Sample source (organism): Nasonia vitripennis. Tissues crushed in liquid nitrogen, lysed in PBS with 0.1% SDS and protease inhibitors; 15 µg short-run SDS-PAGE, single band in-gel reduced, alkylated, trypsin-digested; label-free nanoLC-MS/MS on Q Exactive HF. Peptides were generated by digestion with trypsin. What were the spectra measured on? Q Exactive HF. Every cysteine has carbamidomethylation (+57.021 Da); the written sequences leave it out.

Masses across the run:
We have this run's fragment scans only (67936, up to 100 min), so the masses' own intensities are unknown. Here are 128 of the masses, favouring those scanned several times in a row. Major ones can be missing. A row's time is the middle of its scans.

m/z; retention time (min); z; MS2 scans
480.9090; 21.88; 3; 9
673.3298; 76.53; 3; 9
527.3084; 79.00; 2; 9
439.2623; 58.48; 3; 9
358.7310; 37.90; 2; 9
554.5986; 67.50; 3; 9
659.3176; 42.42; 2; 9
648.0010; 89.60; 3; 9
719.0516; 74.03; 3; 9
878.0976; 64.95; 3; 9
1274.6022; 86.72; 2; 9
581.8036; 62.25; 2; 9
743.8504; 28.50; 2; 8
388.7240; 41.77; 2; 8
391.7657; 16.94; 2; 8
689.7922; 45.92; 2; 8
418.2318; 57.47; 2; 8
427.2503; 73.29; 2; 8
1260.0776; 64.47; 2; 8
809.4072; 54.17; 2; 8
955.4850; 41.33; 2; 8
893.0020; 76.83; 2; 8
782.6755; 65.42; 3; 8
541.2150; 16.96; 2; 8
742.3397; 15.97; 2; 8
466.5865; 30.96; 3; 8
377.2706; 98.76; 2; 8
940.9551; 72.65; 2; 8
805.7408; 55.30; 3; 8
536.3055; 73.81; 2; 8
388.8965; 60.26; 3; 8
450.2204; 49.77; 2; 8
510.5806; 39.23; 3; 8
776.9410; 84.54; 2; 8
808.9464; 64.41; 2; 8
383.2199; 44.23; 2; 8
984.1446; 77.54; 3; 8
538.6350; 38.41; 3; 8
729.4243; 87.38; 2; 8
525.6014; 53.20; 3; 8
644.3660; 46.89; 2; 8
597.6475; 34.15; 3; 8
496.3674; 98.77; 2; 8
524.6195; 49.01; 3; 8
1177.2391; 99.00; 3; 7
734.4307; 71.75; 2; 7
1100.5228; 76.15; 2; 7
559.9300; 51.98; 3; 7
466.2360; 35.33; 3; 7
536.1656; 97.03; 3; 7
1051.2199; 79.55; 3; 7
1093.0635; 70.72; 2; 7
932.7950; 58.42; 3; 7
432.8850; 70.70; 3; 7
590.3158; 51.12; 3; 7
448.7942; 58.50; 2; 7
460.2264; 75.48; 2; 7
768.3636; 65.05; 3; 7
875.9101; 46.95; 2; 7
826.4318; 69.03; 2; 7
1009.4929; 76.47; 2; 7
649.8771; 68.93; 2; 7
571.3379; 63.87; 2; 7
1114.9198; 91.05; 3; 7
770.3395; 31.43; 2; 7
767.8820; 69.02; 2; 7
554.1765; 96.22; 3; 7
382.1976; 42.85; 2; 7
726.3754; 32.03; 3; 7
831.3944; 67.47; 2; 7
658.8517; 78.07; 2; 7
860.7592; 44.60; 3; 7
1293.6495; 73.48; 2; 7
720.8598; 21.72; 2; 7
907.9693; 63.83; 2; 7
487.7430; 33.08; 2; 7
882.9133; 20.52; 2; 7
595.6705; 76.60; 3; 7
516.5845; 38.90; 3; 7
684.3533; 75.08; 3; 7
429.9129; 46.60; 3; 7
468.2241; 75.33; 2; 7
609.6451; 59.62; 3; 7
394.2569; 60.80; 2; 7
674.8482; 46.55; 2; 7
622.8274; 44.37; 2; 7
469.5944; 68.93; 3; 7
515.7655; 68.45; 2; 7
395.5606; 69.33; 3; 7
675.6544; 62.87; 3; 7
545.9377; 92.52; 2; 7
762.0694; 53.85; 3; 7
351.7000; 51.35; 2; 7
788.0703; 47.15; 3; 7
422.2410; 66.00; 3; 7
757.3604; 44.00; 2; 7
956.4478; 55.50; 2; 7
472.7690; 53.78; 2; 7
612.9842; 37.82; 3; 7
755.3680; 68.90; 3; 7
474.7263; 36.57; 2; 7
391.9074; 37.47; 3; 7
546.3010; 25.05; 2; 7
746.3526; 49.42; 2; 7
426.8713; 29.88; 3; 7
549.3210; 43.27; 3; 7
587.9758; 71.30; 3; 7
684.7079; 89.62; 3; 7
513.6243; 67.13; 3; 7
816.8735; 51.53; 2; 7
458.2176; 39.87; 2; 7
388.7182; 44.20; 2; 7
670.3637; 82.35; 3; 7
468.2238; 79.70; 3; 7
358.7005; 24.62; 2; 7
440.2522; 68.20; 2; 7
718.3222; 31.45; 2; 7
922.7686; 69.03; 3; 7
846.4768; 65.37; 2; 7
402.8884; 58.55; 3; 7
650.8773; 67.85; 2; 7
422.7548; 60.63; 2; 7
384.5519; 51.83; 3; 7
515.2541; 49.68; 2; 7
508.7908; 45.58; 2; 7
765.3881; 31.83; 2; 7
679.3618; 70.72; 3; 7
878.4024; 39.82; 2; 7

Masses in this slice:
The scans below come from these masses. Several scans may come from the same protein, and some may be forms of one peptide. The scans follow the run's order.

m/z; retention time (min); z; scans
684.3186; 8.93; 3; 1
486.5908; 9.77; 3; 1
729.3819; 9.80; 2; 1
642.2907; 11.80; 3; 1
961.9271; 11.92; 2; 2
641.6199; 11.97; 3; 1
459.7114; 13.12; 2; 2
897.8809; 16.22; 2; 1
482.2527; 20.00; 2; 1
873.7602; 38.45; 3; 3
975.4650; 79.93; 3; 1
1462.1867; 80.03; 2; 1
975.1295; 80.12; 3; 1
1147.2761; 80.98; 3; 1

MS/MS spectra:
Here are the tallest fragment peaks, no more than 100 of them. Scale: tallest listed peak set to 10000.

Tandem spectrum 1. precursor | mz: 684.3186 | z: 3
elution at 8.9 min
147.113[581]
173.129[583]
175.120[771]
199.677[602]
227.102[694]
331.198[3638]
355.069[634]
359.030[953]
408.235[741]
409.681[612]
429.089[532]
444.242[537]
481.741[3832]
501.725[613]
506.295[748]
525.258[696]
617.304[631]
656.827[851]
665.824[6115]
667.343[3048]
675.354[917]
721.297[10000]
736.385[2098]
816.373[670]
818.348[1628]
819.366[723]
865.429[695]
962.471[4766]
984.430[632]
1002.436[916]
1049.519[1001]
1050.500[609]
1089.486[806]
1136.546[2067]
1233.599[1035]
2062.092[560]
Best match: KSSSESDPPSSPETEGSSKK (prob. 0.90)
Protein: glycogenin glucosyltransferase (A0A7M7QBT3)
Explained peaks:
y1: 147.11
internal PE: 227.10
b8++: 409.68
y9++: 481.74
b10++: 501.73
y5: 506.30
y10++: 525.26
y12++: 617.30
y13-H2O++: 656.83
y13++: 665.82
b7: 721.30
y7: 736.39
b8: 818.35
y8: 865.43
y9: 962.47
b10-H2O: 984.43
b10: 1002.44
y10: 1049.52
b11: 1089.49
y11: 1136.55
y12: 1233.60

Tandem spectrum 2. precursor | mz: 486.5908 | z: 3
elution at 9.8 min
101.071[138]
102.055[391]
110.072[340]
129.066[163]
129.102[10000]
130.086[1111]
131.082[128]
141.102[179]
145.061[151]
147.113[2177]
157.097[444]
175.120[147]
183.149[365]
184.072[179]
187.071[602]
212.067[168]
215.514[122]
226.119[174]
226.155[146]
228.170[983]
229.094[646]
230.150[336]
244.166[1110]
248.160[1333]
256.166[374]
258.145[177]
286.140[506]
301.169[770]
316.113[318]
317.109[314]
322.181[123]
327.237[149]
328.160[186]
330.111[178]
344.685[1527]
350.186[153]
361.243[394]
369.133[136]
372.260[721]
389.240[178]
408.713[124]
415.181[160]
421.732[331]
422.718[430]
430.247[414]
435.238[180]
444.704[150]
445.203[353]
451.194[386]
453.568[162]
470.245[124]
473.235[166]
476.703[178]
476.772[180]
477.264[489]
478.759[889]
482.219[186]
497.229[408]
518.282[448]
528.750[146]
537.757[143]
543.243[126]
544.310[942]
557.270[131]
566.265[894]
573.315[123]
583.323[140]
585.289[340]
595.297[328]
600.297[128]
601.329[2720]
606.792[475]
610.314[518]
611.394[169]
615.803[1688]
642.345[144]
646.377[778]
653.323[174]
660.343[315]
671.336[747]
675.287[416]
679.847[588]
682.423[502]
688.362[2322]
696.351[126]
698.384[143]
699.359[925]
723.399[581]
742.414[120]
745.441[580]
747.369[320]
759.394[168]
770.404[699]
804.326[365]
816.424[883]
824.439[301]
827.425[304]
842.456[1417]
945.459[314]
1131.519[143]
Best match: VKVGEEGASGGDKPK (prob. 0.99)
Protein: glycogenin glucosyltransferase (A0A7M7QBT3)
Explained peaks:
internal GA-CO: 101.07
imm E: 102.06
internal GA: 129.07
y1-H2O: 129.10
y1-NH3: 130.09
internal SG: 145.06
y1: 147.11
internal VG: 157.10
internal GE: 187.07
y2-H2O: 226.16
b2: 228.17
y2: 244.17
internal VGE: 286.14
y6++: 301.17
internal GEE: 316.11
internal SGGD: 317.11
b3: 327.24
y7++: 344.69
b7++: 350.19
y3: 372.26
y9++: 408.71
internal VGEE: 415.18
y14+++: 453.57
y10++: 473.24
y11-H2O++: 528.75
y11++: 537.76
y5: 544.31
y12++: 566.27
y6-H2O: 583.32
y6: 601.33
y13-H2O++: 606.79
y13++: 615.80
b6: 642.35
y7-NH3: 671.34
y14++: 679.85
y7: 688.36
b7: 699.36
y8: 759.39
b8: 770.40
y9: 816.42
y10: 945.46
y12: 1131.52

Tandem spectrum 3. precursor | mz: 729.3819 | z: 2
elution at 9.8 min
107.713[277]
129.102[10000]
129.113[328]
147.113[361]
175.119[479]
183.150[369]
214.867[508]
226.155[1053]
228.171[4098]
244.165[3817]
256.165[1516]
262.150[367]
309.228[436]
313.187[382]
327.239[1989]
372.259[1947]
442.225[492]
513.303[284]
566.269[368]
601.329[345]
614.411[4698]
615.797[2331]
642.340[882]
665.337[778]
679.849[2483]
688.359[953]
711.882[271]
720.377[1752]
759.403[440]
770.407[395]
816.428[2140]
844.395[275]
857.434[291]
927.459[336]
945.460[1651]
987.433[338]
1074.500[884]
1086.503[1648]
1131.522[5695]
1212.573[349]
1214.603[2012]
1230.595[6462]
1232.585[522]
Same neutral mass as scan 2, at another charge and at about the same time. Recurring here: scan 2's y7, y8, y9, y10, y12, y12++, y13++ and y14++.
Best match: VKVGEEGASGGDKPK (prob. 0.99)
Protein: glycogenin glucosyltransferase (A0A7M7QBT3)
Explained peaks:
y1-H2O: 129.10
y1: 147.11
y2-H2O: 226.16
b2: 228.17
y2: 244.17
b3-H2O: 309.23
b3: 327.24
y3: 372.26
b5: 513.30
y12++: 566.27
y6: 601.33
y13++: 615.80
b6: 642.34
y14++: 679.85
y7: 688.36
precursor-H2O++: 720.38
y8: 759.40
b8: 770.41
y9: 816.43
b9: 857.43
y10-H2O: 927.46
y10: 945.46
y11: 1074.50
b12: 1086.50
y12: 1131.52
y13-H2O: 1212.57
b13: 1214.60
y13: 1230.60

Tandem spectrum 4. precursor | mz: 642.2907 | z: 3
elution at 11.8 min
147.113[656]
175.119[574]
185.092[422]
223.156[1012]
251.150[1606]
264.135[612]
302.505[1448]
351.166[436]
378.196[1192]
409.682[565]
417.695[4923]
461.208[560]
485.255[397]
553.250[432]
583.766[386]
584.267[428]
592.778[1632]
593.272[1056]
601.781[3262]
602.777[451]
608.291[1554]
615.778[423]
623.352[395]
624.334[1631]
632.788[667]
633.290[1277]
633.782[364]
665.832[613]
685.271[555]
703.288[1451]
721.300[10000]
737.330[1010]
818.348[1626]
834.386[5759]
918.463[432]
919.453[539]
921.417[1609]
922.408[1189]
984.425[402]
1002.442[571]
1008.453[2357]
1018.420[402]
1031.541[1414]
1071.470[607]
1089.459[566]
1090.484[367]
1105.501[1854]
Best match: KSSSESDPPSSPETEGSSK at M+2 (prob. 0.99)
Protein: glycogenin glucosyltransferase (A0A7M7QBT3)
Explained peaks:
y1: 147.11
internal PS: 185.09
y4: 378.20
b8++: 409.68
y8++: 417.70
y9++: 461.21
y11++: 553.25
y12-H2O++: 592.78
y12-NH3++: 593.27
y12++: 601.78
y6: 608.29
b7-H2O: 703.29
b7: 721.30
y7: 737.33
b8: 818.35
y8: 834.39
y9: 921.42
b10-H2O: 984.43
b10: 1002.44
y10: 1008.45
b11-H2O: 1071.47
b11: 1089.46
y11: 1105.50

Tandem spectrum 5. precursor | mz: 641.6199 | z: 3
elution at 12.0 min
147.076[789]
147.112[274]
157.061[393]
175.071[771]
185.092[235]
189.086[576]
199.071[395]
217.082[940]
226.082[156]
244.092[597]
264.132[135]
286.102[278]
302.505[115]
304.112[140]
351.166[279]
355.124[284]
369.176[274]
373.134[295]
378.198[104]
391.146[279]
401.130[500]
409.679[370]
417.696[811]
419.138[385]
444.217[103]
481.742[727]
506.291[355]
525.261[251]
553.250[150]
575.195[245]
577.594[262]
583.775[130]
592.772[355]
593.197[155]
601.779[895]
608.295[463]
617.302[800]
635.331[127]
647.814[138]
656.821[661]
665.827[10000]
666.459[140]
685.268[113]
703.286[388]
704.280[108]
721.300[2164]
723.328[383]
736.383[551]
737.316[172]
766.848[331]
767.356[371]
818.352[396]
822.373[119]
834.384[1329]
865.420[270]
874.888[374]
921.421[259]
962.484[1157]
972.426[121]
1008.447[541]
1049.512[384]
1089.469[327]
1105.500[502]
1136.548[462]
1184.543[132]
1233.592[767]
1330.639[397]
Relative to scan 1, the neutral mass is about 128.10 Da lighter. Shared peaks include that scan's y9, y9++, y10, y10++, y11, y12, y12++ and y13++. Moved by the same mass: that scan's b7 to 593.20 (b6 here).
Best match: SSSESDPPSSPETEGSSKK (prob. 0.99)
Protein: glycogenin glucosyltransferase (A0A7M7QBT3)
Explained peaks:
a2: 147.08
y1: 147.11
b2-H2O: 157.06
b2: 175.07
internal PS: 185.09
internal SE-CO: 189.09
internal SE-H2O: 199.07
internal SE: 217.08
b3-H2O: 244.09
internal SSE-H2O: 286.10
internal SSE: 304.11
internal PPSS: 369.18
b4-H2O: 373.13
b4: 391.15
internal SESD: 419.14
y9++: 481.74
y5: 506.29
y10++: 525.26
b6-H2O: 575.20
b6: 593.20
y12-H2O++: 608.30
y12++: 617.30
y6: 635.33
y13-H2O++: 656.82
y13++: 665.83
y14++: 723.33
y7: 736.38
y15++: 766.85
y15++ isotope: 767.36
y16-H2O++: 822.37
y8: 865.42
y17++: 874.89
y9: 962.48
y10: 1049.51
y11: 1136.55
y12: 1233.59
y13: 1330.64

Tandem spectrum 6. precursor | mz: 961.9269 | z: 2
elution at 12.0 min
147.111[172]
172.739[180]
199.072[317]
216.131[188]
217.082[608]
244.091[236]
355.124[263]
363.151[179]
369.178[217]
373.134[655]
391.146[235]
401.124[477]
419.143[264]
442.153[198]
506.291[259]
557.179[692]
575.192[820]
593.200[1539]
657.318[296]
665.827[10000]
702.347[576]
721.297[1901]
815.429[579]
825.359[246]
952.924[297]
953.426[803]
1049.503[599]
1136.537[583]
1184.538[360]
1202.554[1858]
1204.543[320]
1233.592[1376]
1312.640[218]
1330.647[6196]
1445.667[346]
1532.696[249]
Same neutral mass as scan 5, at another charge and at about the same time. Shared peaks include that scan's b6, y1, y5, y10, y11, y12, y13 and y13++.
Best match: SSSESDPPSSPETEGSSKK (prob. 0.90)
Protein: glycogenin glucosyltransferase (A0A7M7QBT3)
Explained peaks:
y1: 147.11
internal SE-H2O: 199.07
internal SK: 216.13
internal SE: 217.08
b3-H2O: 244.09
a4: 363.15
internal PPSS: 369.18
b4-H2O: 373.13
b4: 391.15
y5: 506.29
b6-H2O: 575.19
b6: 593.20
y13-NH3++: 657.32
y13++: 665.83
precursor-H2O++: 952.92
y10: 1049.50
y11: 1136.54
y12: 1233.59
y13-H2O: 1312.64
y13: 1330.65
y14: 1445.67
y15: 1532.70

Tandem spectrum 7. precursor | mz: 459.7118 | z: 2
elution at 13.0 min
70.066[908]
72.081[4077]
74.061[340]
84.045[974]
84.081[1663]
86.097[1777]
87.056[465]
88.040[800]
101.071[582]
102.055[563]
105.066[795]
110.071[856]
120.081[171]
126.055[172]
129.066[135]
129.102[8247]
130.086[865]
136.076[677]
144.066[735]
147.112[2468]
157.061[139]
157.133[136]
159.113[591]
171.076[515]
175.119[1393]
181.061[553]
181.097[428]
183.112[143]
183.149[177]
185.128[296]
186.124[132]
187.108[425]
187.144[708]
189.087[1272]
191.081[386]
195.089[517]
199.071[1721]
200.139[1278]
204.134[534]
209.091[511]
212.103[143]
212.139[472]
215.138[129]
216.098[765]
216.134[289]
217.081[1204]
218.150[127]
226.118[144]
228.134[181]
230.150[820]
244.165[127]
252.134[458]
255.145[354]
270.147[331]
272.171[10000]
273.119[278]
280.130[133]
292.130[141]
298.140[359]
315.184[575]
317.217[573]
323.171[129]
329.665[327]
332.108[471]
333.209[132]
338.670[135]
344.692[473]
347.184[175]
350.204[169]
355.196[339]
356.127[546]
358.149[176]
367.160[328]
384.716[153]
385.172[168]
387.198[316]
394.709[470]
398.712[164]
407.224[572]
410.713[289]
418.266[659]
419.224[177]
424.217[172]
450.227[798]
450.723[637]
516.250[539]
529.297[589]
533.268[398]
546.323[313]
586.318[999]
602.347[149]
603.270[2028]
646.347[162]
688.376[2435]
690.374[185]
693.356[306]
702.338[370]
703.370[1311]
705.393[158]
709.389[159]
Best match: ESVSEDPR (prob. 0.99)
Protein: glycogenin glucosyltransferase (A0A7M7QBT3)
Explained peaks:
imm P: 70.07
imm V: 72.08
imm E-H2O: 84.05
imm D: 88.04
a1: 102.06
y1: 175.12
a2: 189.09
b2-H2O: 199.07
b2: 217.08
y2-NH3: 255.15
y2: 272.17
b3-H2O: 298.14
internal SED: 332.11
b4-H2O: 385.17
y3: 387.20
y5: 603.27
y6: 702.34

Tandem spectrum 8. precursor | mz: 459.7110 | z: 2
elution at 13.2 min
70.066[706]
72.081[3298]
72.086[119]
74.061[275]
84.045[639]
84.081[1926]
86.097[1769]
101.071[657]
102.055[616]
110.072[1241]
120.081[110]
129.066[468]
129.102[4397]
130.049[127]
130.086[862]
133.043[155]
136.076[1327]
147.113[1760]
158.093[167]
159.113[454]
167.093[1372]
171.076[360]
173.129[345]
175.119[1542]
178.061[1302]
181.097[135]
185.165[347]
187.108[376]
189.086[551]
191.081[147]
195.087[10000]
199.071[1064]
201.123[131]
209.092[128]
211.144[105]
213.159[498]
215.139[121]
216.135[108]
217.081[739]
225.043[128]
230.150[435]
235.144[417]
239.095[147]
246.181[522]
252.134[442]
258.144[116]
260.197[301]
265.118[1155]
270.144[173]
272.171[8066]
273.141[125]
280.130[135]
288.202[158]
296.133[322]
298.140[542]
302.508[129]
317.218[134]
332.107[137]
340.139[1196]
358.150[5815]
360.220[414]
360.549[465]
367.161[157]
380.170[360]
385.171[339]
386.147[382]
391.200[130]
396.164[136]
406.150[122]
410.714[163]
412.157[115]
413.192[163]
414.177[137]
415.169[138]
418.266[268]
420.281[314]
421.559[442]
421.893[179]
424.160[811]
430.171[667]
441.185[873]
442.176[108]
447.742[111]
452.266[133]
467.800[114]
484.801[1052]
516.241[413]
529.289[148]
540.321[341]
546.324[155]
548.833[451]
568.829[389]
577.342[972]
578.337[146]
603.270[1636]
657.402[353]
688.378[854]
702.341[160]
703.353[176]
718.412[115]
The same precursor as scan 7 and at about the same time. Shared peaks include scan 7's b2, y1, y2, y5 and y6.
Best match: ESVSEDPR (prob. 0.99)
Protein: glycogenin glucosyltransferase (A0A7M7QBT3)
Explained peaks:
imm P: 70.07
imm V: 72.08
imm E-H2O: 84.05
a1: 102.06
y1-NH3: 158.09
y1: 175.12
a2: 189.09
b2-H2O: 199.07
b2: 217.08
y2: 272.17
b3-H2O: 298.14
internal SED: 332.11
b4-H2O: 385.17
y4: 516.24
y5: 603.27
y6: 702.34

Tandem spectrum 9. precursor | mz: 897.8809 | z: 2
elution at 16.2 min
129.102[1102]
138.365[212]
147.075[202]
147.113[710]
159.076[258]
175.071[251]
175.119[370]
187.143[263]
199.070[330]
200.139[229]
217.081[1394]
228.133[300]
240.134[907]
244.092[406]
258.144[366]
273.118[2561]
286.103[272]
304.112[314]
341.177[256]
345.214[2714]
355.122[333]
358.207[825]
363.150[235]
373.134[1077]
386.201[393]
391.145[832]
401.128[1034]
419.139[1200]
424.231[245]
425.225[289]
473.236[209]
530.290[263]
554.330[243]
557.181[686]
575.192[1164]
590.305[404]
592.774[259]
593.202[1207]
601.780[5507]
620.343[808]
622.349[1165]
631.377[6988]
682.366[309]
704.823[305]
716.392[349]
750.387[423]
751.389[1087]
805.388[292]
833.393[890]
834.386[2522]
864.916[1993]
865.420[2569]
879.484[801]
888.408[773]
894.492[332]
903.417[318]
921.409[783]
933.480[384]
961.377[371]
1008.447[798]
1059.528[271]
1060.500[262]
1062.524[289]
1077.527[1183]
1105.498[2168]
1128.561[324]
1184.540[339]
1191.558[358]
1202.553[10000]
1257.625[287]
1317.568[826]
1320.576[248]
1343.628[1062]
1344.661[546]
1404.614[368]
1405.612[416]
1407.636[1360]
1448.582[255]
Against scan 5, the neutral mass is about 128.09 Da lighter. Recurring here: that scan's b2, b4, b6 and y1. Moved by the same mass: that scan's y9 to 834.39 (y8 here), y10 to 921.41 (y9 here), y11 to 1008.45 (y10 here), y12 to 1105.50 (y11 here), y13 to 1202.55 (y12 here).
Best match: SSSESDPPSSPETEGSSK (prob. 0.99)
Protein: glycogenin glucosyltransferase (A0A7M7QBT3)
Explained peaks:
y1-H2O: 129.10
a2: 147.08
y1: 147.11
b2: 175.07
internal SE-H2O: 199.07
internal SE: 217.08
b3-H2O: 244.09
internal SSE-H2O: 286.10
internal SSE: 304.11
a4: 363.15
b4-H2O: 373.13
b4: 391.15
internal SESD: 419.14
b6-H2O: 575.19
y12-H2O++: 592.77
b6: 593.20
y12++: 601.78
y8: 834.39
y9: 921.41
b10: 961.38
y10: 1008.45
y11: 1105.50
y12-H2O: 1184.54
y12: 1202.55
y13: 1317.57
y14: 1404.61
y14 isotope: 1405.61

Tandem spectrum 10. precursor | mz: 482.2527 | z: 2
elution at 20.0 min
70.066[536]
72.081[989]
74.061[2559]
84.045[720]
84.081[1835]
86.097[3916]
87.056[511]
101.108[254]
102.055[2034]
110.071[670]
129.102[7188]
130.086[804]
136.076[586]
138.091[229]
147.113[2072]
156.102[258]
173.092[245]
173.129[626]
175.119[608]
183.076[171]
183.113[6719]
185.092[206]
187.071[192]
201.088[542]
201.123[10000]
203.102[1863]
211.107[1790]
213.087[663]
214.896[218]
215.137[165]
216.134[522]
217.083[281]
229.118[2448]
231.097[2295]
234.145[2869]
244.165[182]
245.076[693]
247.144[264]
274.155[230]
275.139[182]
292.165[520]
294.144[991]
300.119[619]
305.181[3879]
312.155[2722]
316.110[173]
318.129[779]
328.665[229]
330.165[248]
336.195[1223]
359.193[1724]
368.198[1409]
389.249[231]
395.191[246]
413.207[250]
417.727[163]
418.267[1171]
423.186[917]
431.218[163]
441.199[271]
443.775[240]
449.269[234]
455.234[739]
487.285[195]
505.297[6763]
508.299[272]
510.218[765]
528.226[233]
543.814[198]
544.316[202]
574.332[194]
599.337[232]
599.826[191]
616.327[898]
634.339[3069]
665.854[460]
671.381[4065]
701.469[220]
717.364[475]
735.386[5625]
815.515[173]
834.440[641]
Best match: EVTESIASK (prob. 0.99)
Protein: glycogenin glucosyltransferase (A0A7M7QBT3)
Explained peaks:
imm V: 72.08
imm T: 74.06
imm E-H2O: 84.05
imm K-NH3: 84.08
imm L/I: 86.10
imm K: 101.11
a1: 102.06
y1-H2O: 129.10
y1-NH3: 130.09
y1: 147.11
a2: 201.12
internal TE-CO: 203.10
b2-H2O: 211.11
internal TE-H2O: 213.09
y2-H2O: 216.13
internal ES: 217.08
b2: 229.12
internal TE: 231.10
y2: 234.15
internal TES-H2O: 300.12
y3: 305.18
b3-H2O: 312.16
internal TES: 318.13
b3: 330.17
y7-H2O++: 359.19
y7++: 368.20
y8++: 417.73
y4: 418.27
b4-H2O: 441.20
y5-H2O: 487.29
y5: 505.30
b5-H2O: 528.23
y6-H2O: 616.33
y6: 634.34
y7: 735.39

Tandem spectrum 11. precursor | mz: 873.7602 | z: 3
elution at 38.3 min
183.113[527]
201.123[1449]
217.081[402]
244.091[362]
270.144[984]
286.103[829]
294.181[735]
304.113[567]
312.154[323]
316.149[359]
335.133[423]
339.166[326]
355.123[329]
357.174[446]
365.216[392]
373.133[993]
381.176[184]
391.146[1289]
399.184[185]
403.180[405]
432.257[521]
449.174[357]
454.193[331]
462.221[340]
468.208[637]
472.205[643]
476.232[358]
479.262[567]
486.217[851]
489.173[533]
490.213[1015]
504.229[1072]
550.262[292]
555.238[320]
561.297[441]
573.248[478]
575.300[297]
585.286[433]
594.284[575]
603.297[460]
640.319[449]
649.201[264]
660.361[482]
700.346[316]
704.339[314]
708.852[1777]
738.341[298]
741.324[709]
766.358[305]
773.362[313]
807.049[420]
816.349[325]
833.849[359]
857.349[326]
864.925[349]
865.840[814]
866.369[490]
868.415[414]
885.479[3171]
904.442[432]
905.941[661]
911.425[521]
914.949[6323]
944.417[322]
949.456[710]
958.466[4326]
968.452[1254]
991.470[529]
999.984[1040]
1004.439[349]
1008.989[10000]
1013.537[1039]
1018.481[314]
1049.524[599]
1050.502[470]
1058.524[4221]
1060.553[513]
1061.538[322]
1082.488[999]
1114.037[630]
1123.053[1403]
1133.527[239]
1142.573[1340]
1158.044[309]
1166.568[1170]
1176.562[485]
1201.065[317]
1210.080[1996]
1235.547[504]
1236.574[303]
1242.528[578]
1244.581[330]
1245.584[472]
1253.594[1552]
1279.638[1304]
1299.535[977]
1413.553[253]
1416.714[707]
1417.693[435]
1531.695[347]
Best match: ISSSEVTSPSLDHHEQPQVEASVR (prob. 0.99)
Protein: glycogenin glucosyltransferase (A0A7M7QBT3)
Explained peaks:
b2-H2O: 183.11
b2: 201.12
internal SE: 217.08
b3-H2O: 270.14
internal SSE-H2O: 286.10
internal SSE: 304.11
internal SEV: 316.15
b4-H2O: 357.17
internal SSSE: 391.15
internal SSEV: 403.18
y4: 432.26
a5: 476.23
b5-H2O: 486.22
b5: 504.23
internal PSLDH: 550.26
y5: 561.30
a6: 575.30
b6-H2O: 585.29
b6: 603.30
y11++: 640.32
y6: 660.36
y12-NH3++: 700.35
b7: 704.34
y12++: 708.85
y13++: 766.36
b8-H2O: 773.36
y22+++: 807.05
y8: 885.48
y16-H2O++: 905.94
y16++: 914.95
y17-H2O++: 949.46
y17++: 958.47
y18-H2O++: 999.98
y18++: 1008.99
y9: 1013.54
y19-H2O++: 1049.52
y19++: 1058.52
y20-H2O++: 1114.04
y20++: 1123.05
y10: 1142.57
y21-NH3++: 1158.04
y21++: 1166.57
y22-H2O++: 1201.07
y22++: 1210.08
y23-H2O++: 1244.58
y23++: 1253.59
y11: 1279.64
y12: 1416.71

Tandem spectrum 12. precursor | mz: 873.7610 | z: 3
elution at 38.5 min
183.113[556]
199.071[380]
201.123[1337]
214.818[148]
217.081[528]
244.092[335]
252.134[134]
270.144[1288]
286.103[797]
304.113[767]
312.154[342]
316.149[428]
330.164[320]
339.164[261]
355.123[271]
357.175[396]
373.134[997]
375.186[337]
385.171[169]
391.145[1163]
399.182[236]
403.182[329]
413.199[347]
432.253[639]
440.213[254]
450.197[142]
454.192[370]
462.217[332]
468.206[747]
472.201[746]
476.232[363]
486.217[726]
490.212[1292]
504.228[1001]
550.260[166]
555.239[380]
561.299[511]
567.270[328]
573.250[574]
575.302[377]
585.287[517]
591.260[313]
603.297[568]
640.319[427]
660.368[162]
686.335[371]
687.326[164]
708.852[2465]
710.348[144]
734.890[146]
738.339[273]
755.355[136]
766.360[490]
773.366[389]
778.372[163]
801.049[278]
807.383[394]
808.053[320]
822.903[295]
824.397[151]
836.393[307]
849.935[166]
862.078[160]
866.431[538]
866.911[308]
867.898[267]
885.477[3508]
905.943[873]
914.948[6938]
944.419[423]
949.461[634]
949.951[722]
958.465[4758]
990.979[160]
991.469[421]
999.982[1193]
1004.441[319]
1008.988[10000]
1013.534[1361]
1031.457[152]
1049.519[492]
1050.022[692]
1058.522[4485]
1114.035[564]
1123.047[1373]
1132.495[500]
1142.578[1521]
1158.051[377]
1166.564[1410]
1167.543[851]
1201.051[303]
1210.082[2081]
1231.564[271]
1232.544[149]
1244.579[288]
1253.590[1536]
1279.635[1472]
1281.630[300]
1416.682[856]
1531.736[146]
The same precursor as scan 11 and at about the same time. Recurring here: that scan's y16++, y17++, y18++, y19++, y20++, y21++, y22++ and y23++.
Best match: ISSSEVTSPSLDHHEQPQVEASVR (prob. 0.99)
Protein: glycogenin glucosyltransferase (A0A7M7QBT3)
Explained peaks:
b2-H2O: 183.11
internal SE-H2O: 199.07
b2: 201.12
internal SE: 217.08
b3-H2O: 270.14
internal SSE-H2O: 286.10
internal SSE: 304.11
internal EVT-H2O: 312.15
internal SEV: 316.15
internal EVT: 330.16
b4-H2O: 357.18
b4: 375.19
internal SSSE: 391.15
internal SSEV: 403.18
internal PSLD: 413.20
y4: 432.25
a5: 476.23
b5-H2O: 486.22
b5: 504.23
internal PSLDH: 550.26
y5: 561.30
a6: 575.30
b6-H2O: 585.29
b6: 603.30
y11++: 640.32
y6: 660.37
b7-H2O: 686.34
y12++: 708.85
y13++: 766.36
b8-H2O: 773.37
y14++: 822.90
y15++: 866.43
b16++: 867.90
y8: 885.48
y16-H2O++: 905.94
y16++: 914.95
y17-H2O++: 949.46
y17-NH3++: 949.95
y17++: 958.47
y18-H2O++: 999.98
y18++: 1008.99
y9: 1013.53
y19-H2O++: 1049.52
y19-NH3++: 1050.02
y19++: 1058.52
y20-H2O++: 1114.04
y20++: 1123.05
y10: 1142.58
y21-NH3++: 1158.05
y21++: 1166.56
y22++: 1210.08
y23-H2O++: 1244.58
y23++: 1253.59
y11: 1279.64
y12: 1416.68
y13: 1531.74

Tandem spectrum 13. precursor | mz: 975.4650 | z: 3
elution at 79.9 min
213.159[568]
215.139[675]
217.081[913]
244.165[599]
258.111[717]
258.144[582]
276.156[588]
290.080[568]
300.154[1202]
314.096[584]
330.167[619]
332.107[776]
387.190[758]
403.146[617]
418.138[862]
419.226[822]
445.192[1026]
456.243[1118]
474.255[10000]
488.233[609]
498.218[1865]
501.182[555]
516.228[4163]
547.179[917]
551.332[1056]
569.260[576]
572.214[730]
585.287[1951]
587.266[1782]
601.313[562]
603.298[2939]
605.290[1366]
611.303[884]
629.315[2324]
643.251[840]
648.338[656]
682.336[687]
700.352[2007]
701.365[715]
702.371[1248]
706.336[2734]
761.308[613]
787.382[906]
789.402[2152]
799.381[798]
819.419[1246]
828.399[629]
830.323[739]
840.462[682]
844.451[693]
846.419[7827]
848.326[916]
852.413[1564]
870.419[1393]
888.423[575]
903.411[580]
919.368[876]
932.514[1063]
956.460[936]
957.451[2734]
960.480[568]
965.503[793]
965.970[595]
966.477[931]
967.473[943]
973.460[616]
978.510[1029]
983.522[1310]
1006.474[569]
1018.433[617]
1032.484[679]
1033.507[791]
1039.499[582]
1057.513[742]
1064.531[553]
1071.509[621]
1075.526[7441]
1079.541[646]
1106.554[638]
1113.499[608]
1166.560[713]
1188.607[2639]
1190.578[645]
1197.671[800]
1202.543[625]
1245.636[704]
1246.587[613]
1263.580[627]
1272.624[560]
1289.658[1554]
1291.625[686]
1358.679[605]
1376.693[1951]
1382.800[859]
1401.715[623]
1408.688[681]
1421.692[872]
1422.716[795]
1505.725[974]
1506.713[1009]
Best match: AIDSEIASTICEQESTLTQGSVEPTEK at M+1 (prob. 0.98)
Protein: glycogenin glucosyltransferase (A0A7M7QBT3)
Explained peaks:
internal TI: 215.14
internal SE: 217.08
y2-H2O: 258.14
y2: 276.16
internal CE: 290.08
b3: 300.15
internal DSE-H2O: 314.10
internal SEI: 330.17
internal DSE: 332.11
b4: 387.19
internal CEQ: 418.14
internal IDSE: 445.19
y4-H2O: 456.24
y4: 474.26
a5: 488.23
b5-H2O: 498.22
b5: 516.23
internal CEQE: 547.18
y5-H2O: 585.29
y5: 603.30
b6-H2O: 611.30
b6: 629.32
b7-H2O: 682.34
b7: 700.35
y6: 702.37
b8: 787.38
y7: 789.40
y8-H2O: 828.40
y8: 846.42
b9-H2O: 870.42
b9: 888.42
y9-H2O: 956.46
y9-NH3: 957.45
y10-H2O: 1057.51
y10: 1075.53
y11: 1188.61
y12-NH3: 1272.62
y12: 1289.66
y13-H2O: 1358.68
y13: 1376.69
y14: 1505.73

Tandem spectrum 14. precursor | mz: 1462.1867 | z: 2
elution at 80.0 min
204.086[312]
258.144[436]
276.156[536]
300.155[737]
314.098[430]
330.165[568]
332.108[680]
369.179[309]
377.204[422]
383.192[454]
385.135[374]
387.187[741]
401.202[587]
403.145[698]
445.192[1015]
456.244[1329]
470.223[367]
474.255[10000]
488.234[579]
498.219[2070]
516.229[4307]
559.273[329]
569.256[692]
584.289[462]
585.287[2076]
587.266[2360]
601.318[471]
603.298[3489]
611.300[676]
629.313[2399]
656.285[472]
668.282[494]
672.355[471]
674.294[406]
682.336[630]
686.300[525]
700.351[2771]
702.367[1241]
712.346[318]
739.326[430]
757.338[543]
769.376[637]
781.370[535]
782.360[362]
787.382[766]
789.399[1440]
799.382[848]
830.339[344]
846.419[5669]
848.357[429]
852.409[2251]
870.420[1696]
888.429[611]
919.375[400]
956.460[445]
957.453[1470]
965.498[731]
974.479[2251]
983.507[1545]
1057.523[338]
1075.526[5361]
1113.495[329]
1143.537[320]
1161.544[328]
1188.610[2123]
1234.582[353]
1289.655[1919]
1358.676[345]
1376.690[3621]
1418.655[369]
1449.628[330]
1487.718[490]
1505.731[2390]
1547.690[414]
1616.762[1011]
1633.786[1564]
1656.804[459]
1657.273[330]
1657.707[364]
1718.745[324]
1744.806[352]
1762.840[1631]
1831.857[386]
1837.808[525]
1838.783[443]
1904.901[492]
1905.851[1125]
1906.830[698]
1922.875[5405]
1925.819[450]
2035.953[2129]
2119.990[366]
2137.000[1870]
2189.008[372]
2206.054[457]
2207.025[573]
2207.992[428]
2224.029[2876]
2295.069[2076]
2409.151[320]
Best match: AIDSEIASTICEQESTLTQGSVEPTEK (prob. 0.99)
Protein: glycogenin glucosyltransferase (A0A7M7QBT3)
Explained peaks:
y2-H2O: 258.14
y2: 276.16
b3: 300.16
internal DSE-H2O: 314.10
internal SEI: 330.17
internal DSE: 332.11
b4-H2O: 369.18
y3: 377.20
b4: 387.19
internal SEIA: 401.20
internal IDSE: 445.19
y4-H2O: 456.24
y4: 474.26
a5: 488.23
b5-H2O: 498.22
b5: 516.23
y5-H2O: 585.29
a6: 601.32
y5: 603.30
b6-H2O: 611.30
b6: 629.31
a7: 672.36
b7-H2O: 682.34
b7: 700.35
y6: 702.37
b8-H2O: 769.38
b8: 787.38
y7: 789.40
y8: 846.42
b9-H2O: 870.42
b9: 888.43
y9-H2O: 956.46
y9-NH3: 957.45
y9: 974.48
b10-H2O: 983.51
y10-H2O: 1057.52
y10: 1075.53
b11-H2O: 1143.54
b11: 1161.54
y11: 1188.61
y12: 1289.66
y13-H2O: 1358.68
y13: 1376.69
b13: 1418.66
y14-H2O: 1487.72
y14: 1505.73
b14: 1547.69
y15-NH3: 1616.76
y15: 1633.79
b16-NH3: 1718.75
y16: 1762.84
y17-NH3: 1905.85
y17: 1922.88
y18: 2035.95
y19: 2137.00
y20: 2224.03
y21: 2295.07

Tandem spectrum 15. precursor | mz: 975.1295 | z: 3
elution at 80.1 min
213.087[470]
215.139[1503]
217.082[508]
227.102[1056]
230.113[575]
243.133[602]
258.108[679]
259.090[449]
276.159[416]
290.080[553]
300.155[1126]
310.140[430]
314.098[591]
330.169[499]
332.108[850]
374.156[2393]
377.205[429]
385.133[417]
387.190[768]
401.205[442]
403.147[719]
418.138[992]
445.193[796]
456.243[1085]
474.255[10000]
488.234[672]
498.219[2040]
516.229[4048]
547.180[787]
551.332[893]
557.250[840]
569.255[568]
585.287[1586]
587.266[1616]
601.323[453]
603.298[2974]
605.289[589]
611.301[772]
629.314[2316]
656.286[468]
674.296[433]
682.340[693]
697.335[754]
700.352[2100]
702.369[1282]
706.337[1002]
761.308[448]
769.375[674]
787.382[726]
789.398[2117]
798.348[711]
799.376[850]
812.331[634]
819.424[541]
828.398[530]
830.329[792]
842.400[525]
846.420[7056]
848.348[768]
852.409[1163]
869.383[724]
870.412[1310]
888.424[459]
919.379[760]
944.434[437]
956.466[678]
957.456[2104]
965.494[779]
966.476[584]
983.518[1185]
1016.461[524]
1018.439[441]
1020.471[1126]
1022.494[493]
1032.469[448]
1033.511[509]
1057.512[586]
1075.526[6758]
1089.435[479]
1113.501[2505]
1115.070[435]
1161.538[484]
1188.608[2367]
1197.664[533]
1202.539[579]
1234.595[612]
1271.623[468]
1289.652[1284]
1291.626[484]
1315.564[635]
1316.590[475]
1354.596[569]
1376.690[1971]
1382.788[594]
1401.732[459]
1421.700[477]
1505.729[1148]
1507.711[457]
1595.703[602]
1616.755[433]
Same neutral mass as scan 14, at another charge and at about the same time. The peaks in common include that scan's y6, y7, y8, y10, y11, y12, y13 and y14.
Best match: AIDSEIASTICEQESTLTQGSVEPTEK (prob. 0.99)
Protein: glycogenin glucosyltransferase (A0A7M7QBT3)
Explained peaks:
internal TI: 215.14
internal SE: 217.08
internal EP: 227.10
internal TQ: 230.11
internal EI: 243.13
internal EQ: 258.11
y2: 276.16
internal CE: 290.08
b3: 300.16
internal DSE-H2O: 314.10
internal DSE: 332.11
y3: 377.21
b4: 387.19
internal SEIA: 401.21
internal CEQ: 418.14
internal IDSE: 445.19
y4-H2O: 456.24
y4: 474.26
a5: 488.23
b5-H2O: 498.22
b5: 516.23
internal CEQE: 547.18
y5-H2O: 585.29
a6: 601.32
y5: 603.30
b6-H2O: 611.30
b6: 629.31
b7-H2O: 682.34
b7: 700.35
y6: 702.37
b8-H2O: 769.38
b8: 787.38
y7: 789.40
y8: 846.42
b9-H2O: 870.41
b9: 888.42
y9-H2O: 956.47
y9-NH3: 957.46
y10-H2O: 1057.51
y10: 1075.53
b11: 1161.54
y11: 1188.61
y12: 1289.65
y13: 1376.69
y14: 1505.73
y15-NH3: 1616.76

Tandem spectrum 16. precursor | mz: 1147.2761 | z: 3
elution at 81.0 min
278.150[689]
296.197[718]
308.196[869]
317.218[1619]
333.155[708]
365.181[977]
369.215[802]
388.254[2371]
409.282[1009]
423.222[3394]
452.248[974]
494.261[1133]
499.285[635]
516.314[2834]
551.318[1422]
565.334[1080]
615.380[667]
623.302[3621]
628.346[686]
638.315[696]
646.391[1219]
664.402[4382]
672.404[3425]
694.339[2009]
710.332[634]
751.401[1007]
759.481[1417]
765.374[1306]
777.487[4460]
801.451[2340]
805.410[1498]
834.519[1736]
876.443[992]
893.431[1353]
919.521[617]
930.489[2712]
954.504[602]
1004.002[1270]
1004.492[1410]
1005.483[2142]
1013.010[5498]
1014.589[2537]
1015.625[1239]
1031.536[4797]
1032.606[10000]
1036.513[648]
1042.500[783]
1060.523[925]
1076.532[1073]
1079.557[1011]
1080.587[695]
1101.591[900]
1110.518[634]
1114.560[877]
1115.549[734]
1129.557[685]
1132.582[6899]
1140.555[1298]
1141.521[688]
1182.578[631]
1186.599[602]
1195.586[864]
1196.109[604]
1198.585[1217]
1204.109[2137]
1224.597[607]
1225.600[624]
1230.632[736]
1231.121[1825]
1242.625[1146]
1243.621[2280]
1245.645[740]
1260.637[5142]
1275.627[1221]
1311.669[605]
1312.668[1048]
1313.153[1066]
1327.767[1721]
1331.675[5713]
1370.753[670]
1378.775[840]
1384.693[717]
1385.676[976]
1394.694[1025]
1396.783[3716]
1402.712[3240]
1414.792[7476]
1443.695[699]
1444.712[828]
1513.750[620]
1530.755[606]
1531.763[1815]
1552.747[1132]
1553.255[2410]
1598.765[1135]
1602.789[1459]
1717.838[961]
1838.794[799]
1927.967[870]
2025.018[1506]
Best match: IPGTPVVIGPTPPTSPPLDAEAAQTTEEGVQAVAK at M+1 (prob. 0.99)
Protein: glycogenin glucosyltransferase (A0A7M7QBT3)
Explained peaks:
internal PVV: 296.20
y6++: 308.20
y3: 317.22
b4: 369.22
y4: 388.25
internal PVVI: 409.28
internal PPLD: 423.22
internal PGTPV: 452.25
internal PTPPT: 494.26
y5-NH3: 499.29
y5: 516.31
internal PGTPVV: 551.32
b6: 565.33
y6: 615.38
internal PPLDAE: 623.30
b7-H2O: 646.39
b7: 664.40
y7: 672.40
b8-H2O: 759.48
b8: 777.49
y8: 801.45
b9: 834.52
y9: 930.49
y20-H2O++: 1004.00
y20-NH3++: 1004.49
y20++: 1013.01
b11-H2O: 1014.59
y10: 1031.54
b11: 1032.61
y11-H2O: 1114.56
y11-NH3: 1115.55
y11: 1132.58
y24-NH3++: 1195.59
y24++: 1204.11
y12-H2O: 1242.63
y12-NH3: 1243.62
y12: 1260.64
b14: 1327.77
y13: 1331.68
y14-H2O: 1384.69
y14-NH3: 1385.68
b15-H2O: 1396.78
y14: 1402.71
b15: 1414.79
y15-H2O: 1513.75
y15: 1531.76
y16: 1602.79
y17: 1717.84
y19: 1927.97
y20: 2025.02

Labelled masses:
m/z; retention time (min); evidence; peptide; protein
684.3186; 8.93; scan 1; KSSSESDPPSSPETEGSSKK; glycogenin glucosyltransferase (A0A7M7QBT3)
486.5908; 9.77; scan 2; VKVGEEGASGGDKPK; glycogenin glucosyltransferase (A0A7M7QBT3)
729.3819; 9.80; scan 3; VKVGEEGASGGDKPK; glycogenin glucosyltransferase (A0A7M7QBT3)
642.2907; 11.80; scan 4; KSSSESDPPSSPETEGSSK at M+2; glycogenin glucosyltransferase (A0A7M7QBT3)
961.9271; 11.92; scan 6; SSSESDPPSSPETEGSSKK; glycogenin glucosyltransferase (A0A7M7QBT3)
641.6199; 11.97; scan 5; SSSESDPPSSPETEGSSKK; glycogenin glucosyltransferase (A0A7M7QBT3)
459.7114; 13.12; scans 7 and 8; ESVSEDPR; glycogenin glucosyltransferase (A0A7M7QBT3)
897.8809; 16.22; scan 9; SSSESDPPSSPETEGSSK; glycogenin glucosyltransferase (A0A7M7QBT3)
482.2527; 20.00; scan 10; EVTESIASK; glycogenin glucosyltransferase (A0A7M7QBT3)
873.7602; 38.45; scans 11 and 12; ISSSEVTSPSLDHHEQPQVEASVR; glycogenin glucosyltransferase (A0A7M7QBT3)
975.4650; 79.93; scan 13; AIDSEIASTICEQESTLTQGSVEPTEK at M+1; glycogenin glucosyltransferase (A0A7M7QBT3)
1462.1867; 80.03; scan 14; AIDSEIASTICEQESTLTQGSVEPTEK; glycogenin glucosyltransferase (A0A7M7QBT3)
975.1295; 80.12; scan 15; AIDSEIASTICEQESTLTQGSVEPTEK; glycogenin glucosyltransferase (A0A7M7QBT3)
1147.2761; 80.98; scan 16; IPGTPVVIGPTPPTSPPLDAEAAQTTEEGVQAVAK at M+1; glycogenin glucosyltransferase (A0A7M7QBT3)

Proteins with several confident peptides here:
- Scans 1, 2, 3, 4, 5, 6, 7, 8, 9, 10, 11, 12, 13, 14, 15 and 16: 10 peptides of glycogenin glucosyltransferase (A0A7M7QBT3). These scans cover residues 415-465, 488-496, 552-559, 735-769, 794-813 and 821-835 of its 891 residues.